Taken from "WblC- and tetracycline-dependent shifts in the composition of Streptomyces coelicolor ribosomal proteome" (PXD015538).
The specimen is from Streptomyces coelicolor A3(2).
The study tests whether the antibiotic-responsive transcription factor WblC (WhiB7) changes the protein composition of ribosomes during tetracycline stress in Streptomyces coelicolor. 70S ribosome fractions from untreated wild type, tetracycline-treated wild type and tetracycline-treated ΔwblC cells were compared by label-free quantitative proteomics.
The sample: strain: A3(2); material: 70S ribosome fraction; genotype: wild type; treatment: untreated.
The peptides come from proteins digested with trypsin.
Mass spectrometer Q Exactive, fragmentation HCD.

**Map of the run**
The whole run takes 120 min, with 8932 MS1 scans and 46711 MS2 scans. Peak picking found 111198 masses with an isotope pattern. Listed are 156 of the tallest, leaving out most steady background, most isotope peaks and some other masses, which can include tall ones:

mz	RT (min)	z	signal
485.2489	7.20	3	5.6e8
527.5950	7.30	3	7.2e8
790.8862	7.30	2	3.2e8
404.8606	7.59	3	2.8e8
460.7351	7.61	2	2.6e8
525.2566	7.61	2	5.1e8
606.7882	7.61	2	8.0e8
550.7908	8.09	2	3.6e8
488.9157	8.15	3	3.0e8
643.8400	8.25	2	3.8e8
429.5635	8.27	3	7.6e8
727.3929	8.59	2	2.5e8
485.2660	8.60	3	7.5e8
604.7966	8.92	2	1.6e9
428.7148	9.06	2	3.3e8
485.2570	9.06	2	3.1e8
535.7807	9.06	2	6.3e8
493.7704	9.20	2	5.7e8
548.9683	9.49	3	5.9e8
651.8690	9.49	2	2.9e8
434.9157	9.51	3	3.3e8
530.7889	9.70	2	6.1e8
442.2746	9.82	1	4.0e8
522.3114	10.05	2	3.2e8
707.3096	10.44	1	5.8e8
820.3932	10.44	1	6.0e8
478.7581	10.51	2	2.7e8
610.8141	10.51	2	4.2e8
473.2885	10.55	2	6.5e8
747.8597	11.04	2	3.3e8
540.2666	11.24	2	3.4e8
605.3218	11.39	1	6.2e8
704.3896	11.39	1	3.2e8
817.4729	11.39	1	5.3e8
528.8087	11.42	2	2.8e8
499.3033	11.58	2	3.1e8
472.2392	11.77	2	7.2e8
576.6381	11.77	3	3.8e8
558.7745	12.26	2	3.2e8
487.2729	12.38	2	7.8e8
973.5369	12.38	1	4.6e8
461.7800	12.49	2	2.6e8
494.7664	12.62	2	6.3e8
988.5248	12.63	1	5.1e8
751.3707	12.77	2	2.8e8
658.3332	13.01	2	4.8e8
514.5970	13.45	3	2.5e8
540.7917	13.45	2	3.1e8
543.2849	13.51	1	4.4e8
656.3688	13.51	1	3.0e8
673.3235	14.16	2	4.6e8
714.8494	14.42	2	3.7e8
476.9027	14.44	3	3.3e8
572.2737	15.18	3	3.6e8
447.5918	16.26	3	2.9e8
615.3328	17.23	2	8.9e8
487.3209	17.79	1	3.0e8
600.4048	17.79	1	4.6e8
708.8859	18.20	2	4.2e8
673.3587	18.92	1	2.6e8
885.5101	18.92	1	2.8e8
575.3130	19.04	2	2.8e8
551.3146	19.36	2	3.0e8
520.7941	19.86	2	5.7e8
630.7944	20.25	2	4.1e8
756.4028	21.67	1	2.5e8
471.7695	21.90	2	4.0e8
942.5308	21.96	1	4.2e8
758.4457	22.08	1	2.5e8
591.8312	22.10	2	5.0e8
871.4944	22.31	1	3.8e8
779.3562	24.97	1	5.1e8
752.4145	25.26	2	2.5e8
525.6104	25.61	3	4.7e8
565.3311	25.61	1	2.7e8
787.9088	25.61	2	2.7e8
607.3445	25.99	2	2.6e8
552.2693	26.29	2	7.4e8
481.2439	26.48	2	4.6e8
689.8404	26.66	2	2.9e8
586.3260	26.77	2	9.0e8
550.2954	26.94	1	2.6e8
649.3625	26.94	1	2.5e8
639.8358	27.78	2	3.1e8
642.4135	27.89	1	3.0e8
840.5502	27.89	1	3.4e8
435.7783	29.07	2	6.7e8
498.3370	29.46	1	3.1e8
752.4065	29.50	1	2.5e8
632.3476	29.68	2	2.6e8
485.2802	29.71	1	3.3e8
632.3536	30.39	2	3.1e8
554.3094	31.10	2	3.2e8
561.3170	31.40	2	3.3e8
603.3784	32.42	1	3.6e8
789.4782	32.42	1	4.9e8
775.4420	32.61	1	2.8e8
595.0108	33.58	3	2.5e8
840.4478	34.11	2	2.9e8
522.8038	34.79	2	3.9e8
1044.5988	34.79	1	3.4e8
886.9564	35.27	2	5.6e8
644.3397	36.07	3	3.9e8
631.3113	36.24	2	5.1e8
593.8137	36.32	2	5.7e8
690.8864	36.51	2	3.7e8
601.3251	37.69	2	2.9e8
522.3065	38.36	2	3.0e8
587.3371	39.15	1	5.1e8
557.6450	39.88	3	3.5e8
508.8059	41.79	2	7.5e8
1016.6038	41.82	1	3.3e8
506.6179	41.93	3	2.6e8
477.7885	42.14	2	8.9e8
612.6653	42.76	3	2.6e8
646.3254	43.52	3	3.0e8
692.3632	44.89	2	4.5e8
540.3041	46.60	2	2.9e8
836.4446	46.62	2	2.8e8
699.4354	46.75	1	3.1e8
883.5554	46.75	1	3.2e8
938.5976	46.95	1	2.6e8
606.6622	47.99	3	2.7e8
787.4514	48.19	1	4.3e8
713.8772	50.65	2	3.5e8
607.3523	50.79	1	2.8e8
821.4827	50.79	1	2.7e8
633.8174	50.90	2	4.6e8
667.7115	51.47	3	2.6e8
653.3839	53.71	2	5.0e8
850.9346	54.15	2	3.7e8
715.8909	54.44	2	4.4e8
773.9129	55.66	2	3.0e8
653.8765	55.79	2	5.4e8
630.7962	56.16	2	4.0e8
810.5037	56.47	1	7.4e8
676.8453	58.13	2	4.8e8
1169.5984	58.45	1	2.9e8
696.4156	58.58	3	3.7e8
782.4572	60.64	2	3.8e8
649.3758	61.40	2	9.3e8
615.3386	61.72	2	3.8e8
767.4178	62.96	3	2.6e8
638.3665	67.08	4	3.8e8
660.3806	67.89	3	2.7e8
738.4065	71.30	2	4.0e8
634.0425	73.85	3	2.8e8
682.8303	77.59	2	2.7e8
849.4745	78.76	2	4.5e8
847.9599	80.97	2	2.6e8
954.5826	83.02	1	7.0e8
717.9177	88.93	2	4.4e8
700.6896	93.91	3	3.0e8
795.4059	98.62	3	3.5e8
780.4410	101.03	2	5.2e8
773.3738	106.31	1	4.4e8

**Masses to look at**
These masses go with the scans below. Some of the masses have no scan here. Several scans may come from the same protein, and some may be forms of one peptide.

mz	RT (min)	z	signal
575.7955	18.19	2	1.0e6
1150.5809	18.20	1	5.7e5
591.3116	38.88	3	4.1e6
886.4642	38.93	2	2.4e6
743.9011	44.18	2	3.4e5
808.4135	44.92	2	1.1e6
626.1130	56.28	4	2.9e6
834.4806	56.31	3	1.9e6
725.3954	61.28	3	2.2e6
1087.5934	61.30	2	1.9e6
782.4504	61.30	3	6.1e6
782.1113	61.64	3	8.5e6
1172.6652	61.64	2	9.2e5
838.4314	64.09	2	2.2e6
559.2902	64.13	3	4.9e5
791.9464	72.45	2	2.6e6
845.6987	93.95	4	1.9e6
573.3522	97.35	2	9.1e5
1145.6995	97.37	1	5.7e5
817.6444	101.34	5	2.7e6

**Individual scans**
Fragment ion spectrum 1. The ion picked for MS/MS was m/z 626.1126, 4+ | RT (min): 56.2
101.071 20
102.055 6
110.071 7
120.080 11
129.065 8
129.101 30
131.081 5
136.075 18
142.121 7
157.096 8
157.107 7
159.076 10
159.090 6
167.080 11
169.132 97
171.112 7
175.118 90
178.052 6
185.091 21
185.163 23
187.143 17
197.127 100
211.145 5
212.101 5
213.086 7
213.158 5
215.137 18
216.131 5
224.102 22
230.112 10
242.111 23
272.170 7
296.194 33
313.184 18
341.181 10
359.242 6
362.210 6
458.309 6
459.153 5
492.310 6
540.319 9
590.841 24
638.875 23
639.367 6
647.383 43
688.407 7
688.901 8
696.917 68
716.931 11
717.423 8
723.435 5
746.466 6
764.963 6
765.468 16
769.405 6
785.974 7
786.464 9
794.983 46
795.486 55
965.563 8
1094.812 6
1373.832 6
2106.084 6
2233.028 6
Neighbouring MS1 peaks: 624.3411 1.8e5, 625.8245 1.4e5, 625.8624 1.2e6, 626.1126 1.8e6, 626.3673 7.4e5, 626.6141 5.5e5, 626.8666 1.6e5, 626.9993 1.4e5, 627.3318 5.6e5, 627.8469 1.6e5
Fragment ions: 175.118 y1, 540.319 y9++, 590.841 y10++, 647.383 y11++, 696.917 y12++, 794.983 y14++, 215.137 b2, 157.107 y1-H2O, 638.875 y11-NH3++, 688.407 y12-NH3++, 785.974 y14-H2O++, 786.464 y14-NH3++, 197.127 b2-H2O, 187.143 a2, 129.065 internal-GA, 129.101 internal-GV-CO, 131.081 internal-TG-CO, 157.096 internal-GV, 159.076 internal-TG, 167.080 internal-PS-H2O, 185.091 internal-PS, 185.163 internal-VI-CO, 212.101 internal-QT-H2O, 213.158 internal-VI, 224.102 internal-PSG-H2O, 230.112 internal-QT, 242.111 internal-PSG, 296.194 internal-VPV, 341.181 internal-PSGV, 101.071 Q immonium, 102.055 E immonium, 795.486 y14++ M+1
Candidate: ITGAQTPSGVPVVITAPVVERPRR picked at isotope +1
Certainty: 0.90

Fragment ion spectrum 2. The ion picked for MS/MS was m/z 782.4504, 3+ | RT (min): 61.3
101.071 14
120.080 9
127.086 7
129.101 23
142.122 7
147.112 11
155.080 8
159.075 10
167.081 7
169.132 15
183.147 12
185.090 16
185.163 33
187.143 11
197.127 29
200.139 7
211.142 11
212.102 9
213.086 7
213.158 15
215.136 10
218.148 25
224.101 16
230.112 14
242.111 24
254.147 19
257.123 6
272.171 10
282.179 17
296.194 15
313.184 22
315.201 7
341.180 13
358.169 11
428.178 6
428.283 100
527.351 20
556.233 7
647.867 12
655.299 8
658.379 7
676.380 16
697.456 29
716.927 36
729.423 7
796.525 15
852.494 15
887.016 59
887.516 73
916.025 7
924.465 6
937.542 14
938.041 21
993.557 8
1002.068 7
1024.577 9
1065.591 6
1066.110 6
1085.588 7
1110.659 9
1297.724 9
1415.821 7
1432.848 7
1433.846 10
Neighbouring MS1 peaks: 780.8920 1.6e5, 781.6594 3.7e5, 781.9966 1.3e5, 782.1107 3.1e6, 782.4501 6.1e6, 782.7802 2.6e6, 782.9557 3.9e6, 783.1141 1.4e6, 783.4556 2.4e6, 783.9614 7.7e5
Fragment ions: 272.171 y2, 852.494 y7, 1024.577 y9, 1432.848 y13, 716.927 y13++, 887.016 y17++, 937.542 y18++, 1065.591 y21++, 215.136 b2, 1415.821 y13-NH3, 197.127 b2-H2O, 254.147 b3-H2O, 187.143 a2, 212.102 internal-TGA-H2O, 224.101 internal-PSG-H2O, 230.112 internal-TGA, 242.111 internal-PSG, 257.123 internal-GAQ, 296.194 internal-VPV, 341.180 internal-PSGV, 358.169 internal-TGAQ, 101.071 Q immonium, 887.516 y17++ M+1, 938.041 y18++ M+1, 1433.846 y13 M+1
Candidate: ITGAQTPSGVPVVITAPVVERPR picked at isotope +1
Certainty: 0.90

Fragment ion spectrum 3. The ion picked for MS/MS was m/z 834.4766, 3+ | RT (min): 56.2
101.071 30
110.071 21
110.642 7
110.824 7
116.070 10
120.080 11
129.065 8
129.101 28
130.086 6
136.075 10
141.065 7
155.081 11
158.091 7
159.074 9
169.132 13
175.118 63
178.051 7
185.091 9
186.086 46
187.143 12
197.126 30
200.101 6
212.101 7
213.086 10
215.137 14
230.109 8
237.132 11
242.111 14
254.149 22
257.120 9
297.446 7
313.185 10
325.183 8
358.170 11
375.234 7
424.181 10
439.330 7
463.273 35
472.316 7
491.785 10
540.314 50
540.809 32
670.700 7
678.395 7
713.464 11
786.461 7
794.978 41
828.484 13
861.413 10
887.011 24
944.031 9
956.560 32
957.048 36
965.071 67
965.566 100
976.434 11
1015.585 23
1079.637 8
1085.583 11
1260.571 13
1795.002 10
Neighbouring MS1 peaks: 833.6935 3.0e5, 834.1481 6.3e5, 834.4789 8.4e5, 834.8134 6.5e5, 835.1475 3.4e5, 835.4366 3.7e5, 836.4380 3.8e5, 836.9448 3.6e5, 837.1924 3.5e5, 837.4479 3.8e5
Fragment ions: 175.118 y1, 1079.637 y9, 540.314 y9++, 794.978 y14++, 965.071 y18++, 1015.585 y19++, 215.137 b2, 158.091 y1-NH3, 786.461 y14-NH3++, 956.560 y18-NH3++, 197.126 b2-H2O, 254.149 b3-H2O, 325.183 b4-H2O, 187.143 a2, 242.111 internal-PSG, 257.120 internal-GAQ, 358.170 internal-TGAQ, 101.071 Q immonium, 965.566 y18++ M+1
Candidate: ITGAQTPSGVPVVITAPVVERPRR picked at isotope +1
Certainty: 0.80
Not ruled out: ITGAQ[Deamidated]TPSGVPVVITAPVVERPRR 0.10
The extra dalton could be deamidation or an isotope peak.

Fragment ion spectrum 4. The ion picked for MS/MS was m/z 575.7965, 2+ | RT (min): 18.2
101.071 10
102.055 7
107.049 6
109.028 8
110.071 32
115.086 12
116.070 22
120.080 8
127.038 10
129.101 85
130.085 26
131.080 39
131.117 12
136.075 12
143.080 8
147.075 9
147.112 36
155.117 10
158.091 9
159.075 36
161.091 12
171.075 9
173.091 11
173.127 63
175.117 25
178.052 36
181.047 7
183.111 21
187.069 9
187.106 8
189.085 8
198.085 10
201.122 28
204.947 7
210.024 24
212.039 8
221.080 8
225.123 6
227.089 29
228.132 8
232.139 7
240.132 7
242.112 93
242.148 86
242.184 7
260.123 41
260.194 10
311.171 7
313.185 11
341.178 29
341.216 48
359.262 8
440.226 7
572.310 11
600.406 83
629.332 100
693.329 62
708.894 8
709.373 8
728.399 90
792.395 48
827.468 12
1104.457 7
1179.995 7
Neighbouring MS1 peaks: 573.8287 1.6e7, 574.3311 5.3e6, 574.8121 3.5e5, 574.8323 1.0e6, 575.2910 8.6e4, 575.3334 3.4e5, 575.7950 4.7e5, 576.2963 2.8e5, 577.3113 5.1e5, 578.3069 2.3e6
Fragment ions: 175.117 y1, 232.139 y2, 693.329 y7, 792.395 y8, 159.075 b2, 260.123 b3, 158.091 y1-NH3, 572.310 y6-CH4SO, 629.332 y7-CH4SO, 728.399 y8-CH4SO, 827.468 y9-CH4SO, 242.112 b3-H2O, 341.178 b4-H2O, 131.080 a2, 313.185 internal-VVGG
Candidate: SATVVGGM[Oxidation]SIGR
Certainty: 0.95

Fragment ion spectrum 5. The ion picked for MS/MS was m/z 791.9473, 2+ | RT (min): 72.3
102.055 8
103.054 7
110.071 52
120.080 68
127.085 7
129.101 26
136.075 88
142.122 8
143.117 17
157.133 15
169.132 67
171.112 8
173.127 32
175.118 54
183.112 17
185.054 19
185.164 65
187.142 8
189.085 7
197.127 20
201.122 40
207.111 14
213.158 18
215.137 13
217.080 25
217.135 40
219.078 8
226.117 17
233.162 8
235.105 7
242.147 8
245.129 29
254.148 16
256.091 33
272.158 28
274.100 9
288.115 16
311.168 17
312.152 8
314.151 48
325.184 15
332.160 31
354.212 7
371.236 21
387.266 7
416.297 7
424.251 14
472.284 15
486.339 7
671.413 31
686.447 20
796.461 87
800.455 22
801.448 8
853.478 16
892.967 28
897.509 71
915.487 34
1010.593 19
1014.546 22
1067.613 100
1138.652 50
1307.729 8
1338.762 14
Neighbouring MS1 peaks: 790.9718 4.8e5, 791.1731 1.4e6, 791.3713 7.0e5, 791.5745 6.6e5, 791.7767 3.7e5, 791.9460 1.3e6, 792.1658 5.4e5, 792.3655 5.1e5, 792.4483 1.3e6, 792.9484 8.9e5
Fragment ions: 175.118 y1, 371.236 y3, 472.284 y4, 796.461 y7, 897.509 y8, 1010.593 y9, 1067.613 y10, 1138.652 y11, 1338.762 y13, 245.129 b2, 332.160 b3, 354.212 y3-NH3, 314.151 b3-H2O, 217.135 a2, 242.147 internal-LAG, 254.148 internal-SLA-H2O, 272.158 internal-SLA, 325.184 internal-PQV
Candidate: LMSLAGITPQVTPVR
Certainty: 0.99

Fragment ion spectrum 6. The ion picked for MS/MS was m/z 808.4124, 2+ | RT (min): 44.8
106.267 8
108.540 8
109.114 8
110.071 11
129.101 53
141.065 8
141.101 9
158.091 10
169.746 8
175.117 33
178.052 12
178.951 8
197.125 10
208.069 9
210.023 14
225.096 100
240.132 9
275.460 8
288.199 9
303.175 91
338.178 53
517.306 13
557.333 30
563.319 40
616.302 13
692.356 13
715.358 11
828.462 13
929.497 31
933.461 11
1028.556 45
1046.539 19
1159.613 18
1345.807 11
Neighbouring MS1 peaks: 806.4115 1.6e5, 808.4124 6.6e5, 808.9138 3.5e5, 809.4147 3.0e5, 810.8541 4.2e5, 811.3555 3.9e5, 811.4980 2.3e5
Fragment ions: 175.117 y1, 303.175 y2, 616.302 y5, 929.497 y8, 1028.556 y9, 158.091 y1-NH3
Candidate: AGESGSVVTLVTPDQR
Certainty: 0.90

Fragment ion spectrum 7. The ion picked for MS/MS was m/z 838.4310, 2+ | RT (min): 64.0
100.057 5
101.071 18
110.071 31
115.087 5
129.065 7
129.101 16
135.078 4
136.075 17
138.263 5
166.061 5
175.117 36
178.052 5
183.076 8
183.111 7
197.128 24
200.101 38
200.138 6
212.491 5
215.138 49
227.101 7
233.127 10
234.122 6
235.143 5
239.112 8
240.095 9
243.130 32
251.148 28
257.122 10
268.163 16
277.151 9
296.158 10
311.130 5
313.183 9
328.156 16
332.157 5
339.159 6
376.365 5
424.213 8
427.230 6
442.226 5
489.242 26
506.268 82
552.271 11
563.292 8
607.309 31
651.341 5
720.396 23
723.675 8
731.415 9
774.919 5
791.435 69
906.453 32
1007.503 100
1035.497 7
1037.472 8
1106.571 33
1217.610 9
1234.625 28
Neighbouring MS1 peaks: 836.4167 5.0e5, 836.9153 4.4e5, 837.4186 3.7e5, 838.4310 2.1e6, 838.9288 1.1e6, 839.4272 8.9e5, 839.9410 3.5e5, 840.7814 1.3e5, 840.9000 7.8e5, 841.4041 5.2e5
Fragment ions: 175.117 y1, 506.268 y4, 607.309 y5, 720.396 y6, 791.435 y7, 906.453 y8, 1007.503 y9, 1106.571 y10, 1234.625 y11, 243.130 b2, 442.226 b4, 489.242 y4-NH3, 1217.610 y11-NH3, 296.158 b3-H2O, 424.213 b4-H2O, 552.271 b5-H2O, 651.341 b6-H2O, 215.138 a2, 200.101 internal-AQ, 257.122 internal-QQ, 313.183 internal-LAQ, 328.156 internal-AQQ, 332.157 internal-PYA, 101.071 Q immonium, 136.075 Y immonium
Candidate: ELAQQVTDALTPYAR
Certainty: 0.99

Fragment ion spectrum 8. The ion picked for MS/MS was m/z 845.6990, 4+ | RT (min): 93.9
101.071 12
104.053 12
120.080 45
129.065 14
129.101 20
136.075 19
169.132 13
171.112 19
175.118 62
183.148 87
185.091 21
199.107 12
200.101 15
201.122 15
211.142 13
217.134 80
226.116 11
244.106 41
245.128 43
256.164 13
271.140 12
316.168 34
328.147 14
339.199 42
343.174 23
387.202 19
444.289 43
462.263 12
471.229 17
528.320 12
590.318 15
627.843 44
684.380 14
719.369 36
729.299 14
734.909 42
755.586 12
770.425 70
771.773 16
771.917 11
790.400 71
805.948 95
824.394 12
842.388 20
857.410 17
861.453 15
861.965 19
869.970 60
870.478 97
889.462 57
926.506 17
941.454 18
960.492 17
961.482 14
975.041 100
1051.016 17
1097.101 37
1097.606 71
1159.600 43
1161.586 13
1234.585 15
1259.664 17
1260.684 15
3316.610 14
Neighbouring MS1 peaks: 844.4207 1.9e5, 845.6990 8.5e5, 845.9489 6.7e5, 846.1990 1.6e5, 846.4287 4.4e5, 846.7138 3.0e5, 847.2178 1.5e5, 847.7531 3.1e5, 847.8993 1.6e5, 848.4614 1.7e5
Fragment ions: 175.118 y1, 444.289 y4, 627.843 y12++, 684.380 y13++, 734.909 y14++, 770.425 y15++, 805.948 y16++, 869.970 y17++, 926.506 y18++, 975.041 y19++, 1097.101 y21++, 960.492 y28+++, 245.128 b2, 316.168 b3, 387.202 b4, 857.410 b9, 861.453 y17-NH3++, 217.134 a2, 129.065 internal-AG, 171.112 internal-LG, 183.148 internal-PI-CO, 200.101 internal-QA, 201.122 internal-VT, 211.142 internal-PI, 256.164 internal-LAA, 328.147 internal-TEP, 339.199 internal-PIQ, 101.071 Q immonium, 104.053 M immonium, 120.080 F immonium, 870.478 y17++ M+1, 1097.606 y21++ M+1
Candidate: MLAALGDQGVTEPFPIQAATLPNSLAGRDVLGR picked at isotope +1
Certainty: 0.98

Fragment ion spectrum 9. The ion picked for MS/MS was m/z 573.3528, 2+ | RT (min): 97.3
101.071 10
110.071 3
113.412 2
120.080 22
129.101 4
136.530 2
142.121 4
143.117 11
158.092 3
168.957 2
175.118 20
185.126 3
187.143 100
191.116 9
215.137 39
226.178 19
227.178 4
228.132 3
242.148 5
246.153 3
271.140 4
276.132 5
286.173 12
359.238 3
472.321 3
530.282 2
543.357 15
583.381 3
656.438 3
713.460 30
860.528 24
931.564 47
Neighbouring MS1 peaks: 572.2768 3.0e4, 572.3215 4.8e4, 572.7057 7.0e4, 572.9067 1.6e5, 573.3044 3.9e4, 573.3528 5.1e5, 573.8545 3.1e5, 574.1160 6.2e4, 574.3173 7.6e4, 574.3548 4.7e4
Fragment ions: 175.118 y1, 246.153 y2, 359.238 y3, 472.321 y4, 543.357 y5, 656.438 y6, 713.460 y7, 860.528 y8, 931.564 y9, 215.137 b2, 286.173 b3, 158.092 y1-NH3, 187.143 a2, 185.126 internal-LA, 242.148 internal-GLA, 276.132 internal-AFG, 120.080 F immonium
Candidate: TLAFGLALLAR
Certainty: 0.99

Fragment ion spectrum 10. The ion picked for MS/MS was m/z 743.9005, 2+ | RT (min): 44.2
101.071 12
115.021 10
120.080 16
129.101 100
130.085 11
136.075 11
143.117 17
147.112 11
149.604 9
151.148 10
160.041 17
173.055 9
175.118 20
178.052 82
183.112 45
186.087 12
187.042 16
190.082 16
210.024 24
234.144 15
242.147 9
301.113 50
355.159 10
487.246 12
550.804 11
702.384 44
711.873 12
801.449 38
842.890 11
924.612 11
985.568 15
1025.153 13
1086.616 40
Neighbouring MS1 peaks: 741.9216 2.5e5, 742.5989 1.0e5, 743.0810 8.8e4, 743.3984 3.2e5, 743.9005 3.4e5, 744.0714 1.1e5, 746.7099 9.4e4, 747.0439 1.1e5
Fragment ions: 175.118 y1, 702.384 y7, 801.449 y8, 985.568 y10, 1086.616 y11, 173.055 b2, 301.113 b3, 242.147 internal-VAA, 101.071 Q immonium
Candidate: DGQVTALVATNVAAR picked at isotope +1
Certainty: 0.99

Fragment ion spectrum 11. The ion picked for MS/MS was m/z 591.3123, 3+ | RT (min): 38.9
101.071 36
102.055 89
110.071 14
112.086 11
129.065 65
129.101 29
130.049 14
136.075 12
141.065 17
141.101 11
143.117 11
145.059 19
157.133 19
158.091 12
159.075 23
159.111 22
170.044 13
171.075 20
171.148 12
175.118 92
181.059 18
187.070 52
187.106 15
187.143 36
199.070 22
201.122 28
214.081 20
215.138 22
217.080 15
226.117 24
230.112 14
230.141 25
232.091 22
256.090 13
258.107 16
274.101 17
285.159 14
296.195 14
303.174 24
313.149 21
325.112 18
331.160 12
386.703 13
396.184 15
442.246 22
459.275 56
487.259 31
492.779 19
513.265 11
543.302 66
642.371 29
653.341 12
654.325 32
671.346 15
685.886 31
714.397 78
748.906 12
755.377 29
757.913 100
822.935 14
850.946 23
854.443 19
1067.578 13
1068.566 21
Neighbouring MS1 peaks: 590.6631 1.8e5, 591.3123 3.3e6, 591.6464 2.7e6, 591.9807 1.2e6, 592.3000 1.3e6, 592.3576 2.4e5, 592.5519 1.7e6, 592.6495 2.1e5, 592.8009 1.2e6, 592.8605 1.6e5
Fragment ions: 175.118 y1, 459.275 y3, 230.141 y3++, 386.703 y6++, 492.779 y8++, 543.302 y9++, 642.371 y11++, 685.886 y12++, 714.397 y13++, 757.913 y14++, 850.946 y16++, 129.065 b2, 258.107 b3, 158.091 y1-NH3, 442.246 y3-NH3, 653.341 y5-H2O, 654.325 y5-NH3, 755.377 y6-NH3, 854.443 y7-NH3, 1067.578 y9-H2O, 1068.566 y9-NH3, 748.906 y14-H2O++, 101.071 a2, 230.112 a3, 145.059 internal-SG, 159.075 internal-GE-CO, 159.111 internal-SV-CO, 187.070 internal-GE, 187.106 internal-SV, 187.143 internal-TL-CO, 199.070 internal-ES-H2O, 201.122 internal-VT, 214.081 internal-SGS-H2O, 215.138 internal-TL, 217.080 internal-ES, 232.091 internal-SGS, 256.090 internal-GES-H2O, 274.101 internal-GES, 331.160 internal-SGSV, 102.055 E immonium, 112.086 R-NH3 immonium
Candidate: AGESGSVVTLVTPDQRR
Certainty: 0.99

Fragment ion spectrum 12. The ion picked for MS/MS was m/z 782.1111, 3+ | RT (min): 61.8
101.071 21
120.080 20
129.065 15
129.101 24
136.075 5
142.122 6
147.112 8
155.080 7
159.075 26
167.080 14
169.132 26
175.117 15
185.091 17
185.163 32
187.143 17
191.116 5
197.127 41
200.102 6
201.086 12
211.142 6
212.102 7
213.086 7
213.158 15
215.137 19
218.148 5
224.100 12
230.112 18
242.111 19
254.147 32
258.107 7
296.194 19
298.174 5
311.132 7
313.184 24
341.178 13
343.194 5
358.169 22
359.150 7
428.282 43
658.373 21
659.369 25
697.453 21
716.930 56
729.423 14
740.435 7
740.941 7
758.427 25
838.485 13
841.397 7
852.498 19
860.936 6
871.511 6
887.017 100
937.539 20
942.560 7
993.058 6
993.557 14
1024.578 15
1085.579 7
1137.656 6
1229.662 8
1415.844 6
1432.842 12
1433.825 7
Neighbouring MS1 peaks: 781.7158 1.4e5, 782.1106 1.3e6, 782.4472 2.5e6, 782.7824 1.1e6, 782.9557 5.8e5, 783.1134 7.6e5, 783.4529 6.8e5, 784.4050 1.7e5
Fragment ions: 175.117 y1, 852.498 y7, 1024.578 y9, 1137.656 y10, 1432.842 y13, 716.930 y13++, 838.485 y16++, 887.017 y17++, 937.539 y18++, 215.137 b2, 343.194 b4, 993.058 y19-NH3++, 197.127 b2-H2O, 254.147 b3-H2O, 187.143 a2, 212.102 internal-TGA-H2O, 224.100 internal-PSG-H2O, 230.112 internal-TGA, 242.111 internal-PSG, 296.194 internal-VPV, 341.178 internal-PSGV, 358.169 internal-TGAQ, 101.071 Q immonium
Candidate: ITGAQTPSGVPVVITAPVVERPR
Certainty: 0.90

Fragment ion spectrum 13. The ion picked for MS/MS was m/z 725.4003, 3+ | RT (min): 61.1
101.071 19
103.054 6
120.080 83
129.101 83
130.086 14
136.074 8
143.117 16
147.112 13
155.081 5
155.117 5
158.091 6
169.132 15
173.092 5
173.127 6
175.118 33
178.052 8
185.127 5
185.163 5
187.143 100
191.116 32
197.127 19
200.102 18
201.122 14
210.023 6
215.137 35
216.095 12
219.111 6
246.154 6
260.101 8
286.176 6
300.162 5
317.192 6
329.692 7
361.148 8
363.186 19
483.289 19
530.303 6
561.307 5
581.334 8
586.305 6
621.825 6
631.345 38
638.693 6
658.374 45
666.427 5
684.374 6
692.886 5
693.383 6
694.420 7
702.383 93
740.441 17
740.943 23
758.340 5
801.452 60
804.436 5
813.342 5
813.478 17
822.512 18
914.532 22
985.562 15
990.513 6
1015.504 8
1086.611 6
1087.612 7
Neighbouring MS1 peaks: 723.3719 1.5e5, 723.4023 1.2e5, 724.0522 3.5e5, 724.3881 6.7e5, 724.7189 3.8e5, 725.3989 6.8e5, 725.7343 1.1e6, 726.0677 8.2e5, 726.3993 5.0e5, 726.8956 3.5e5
Fragment ions: 175.118 y1, 246.154 y2, 317.192 y3, 530.303 y5, 631.345 y6, 702.383 y7, 801.452 y8, 914.532 y9, 985.562 y10, 1086.611 y11, 215.137 b2, 286.176 b3, 561.307 b5, 804.436 b7, 158.091 y1-NH3, 300.162 y3-NH3, 684.374 y7-H2O, 197.127 b2-H2O, 586.305 b11-H2O++, 621.825 b12-H2O++, 187.143 a2, 155.081 internal-TA-H2O, 173.092 internal-TA, 173.127 internal-VT-CO, 185.127 internal-LA, 200.102 internal-AQ, 201.122 internal-VT, 216.095 internal-TN, 101.071 Q immonium, 120.080 F immonium, 1087.612 y11 M+1
Candidate: TLAQFKDGQVTALVATNVAAR
Certainty: 0.99

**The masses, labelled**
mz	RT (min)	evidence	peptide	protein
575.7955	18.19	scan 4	SATVVGGM[Oxidation]SIGR	DEAD-box RNA helicase (Q9L0X2)
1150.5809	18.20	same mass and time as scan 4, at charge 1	SATVVGGM[Oxidation]SIGR	DEAD-box RNA helicase (Q9L0X2)
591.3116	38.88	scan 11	AGESGSVVTLVTPDQRR	DEAD-box RNA helicase (Q9L0X2)
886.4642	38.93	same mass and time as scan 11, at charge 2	AGESGSVVTLVTPDQRR	DEAD-box RNA helicase (Q9L0X2)
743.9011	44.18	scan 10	DGQVTALVATNVAAR picked at isotope +1	DEAD-box RNA helicase (Q9L0X2)
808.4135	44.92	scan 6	AGESGSVVTLVTPDQR	DEAD-box RNA helicase (Q9L0X2)
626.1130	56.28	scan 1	ITGAQTPSGVPVVITAPVVERPRR picked at isotope +1	DEAD-box RNA helicase (Q9L0X2)
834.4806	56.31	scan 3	ITGAQTPSGVPVVITAPVVERPRR picked at isotope +1 (uncertain)	DEAD-box RNA helicase (Q9L0X2)
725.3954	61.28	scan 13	TLAQFKDGQVTALVATNVAAR	DEAD-box RNA helicase (Q9L0X2)
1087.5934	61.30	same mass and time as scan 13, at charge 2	TLAQFKDGQVTALVATNVAAR	DEAD-box RNA helicase (Q9L0X2)
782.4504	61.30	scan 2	ITGAQTPSGVPVVITAPVVERPR picked at isotope +1	DEAD-box RNA helicase (Q9L0X2)
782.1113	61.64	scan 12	ITGAQTPSGVPVVITAPVVERPR	DEAD-box RNA helicase (Q9L0X2)
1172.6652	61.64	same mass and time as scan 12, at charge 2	ITGAQTPSGVPVVITAPVVERPR	DEAD-box RNA helicase (Q9L0X2)
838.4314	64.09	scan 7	ELAQQVTDALTPYAR	DEAD-box RNA helicase (Q9L0X2)
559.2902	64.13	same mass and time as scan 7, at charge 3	ELAQQVTDALTPYAR	DEAD-box RNA helicase (Q9L0X2)
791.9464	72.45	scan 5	LMSLAGITPQVTPVR	DEAD-box RNA helicase (Q9L0X2)
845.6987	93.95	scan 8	MLAALGDQGVTEPFPIQAATLPNSLAGRDVLGR picked at isotope +1	DEAD-box RNA helicase (Q9L0X2)
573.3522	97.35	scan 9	TLAFGLALLAR	DEAD-box RNA helicase (Q9L0X2)
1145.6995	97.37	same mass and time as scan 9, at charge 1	TLAFGLALLAR	DEAD-box RNA helicase (Q9L0X2)
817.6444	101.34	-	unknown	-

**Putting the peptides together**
- Scans 1, 2, 3, 4, 5, 6, 7, 8, 9, 10, 11, 12 and 13: 11 peptides of DEAD-box RNA helicase (SCO3732, Q9L0X2). These scans cover residues 66-98, 106-116, 137-151, 157-168, 336-356, 388-404, 409-423 and 432-455 of its 528 residues.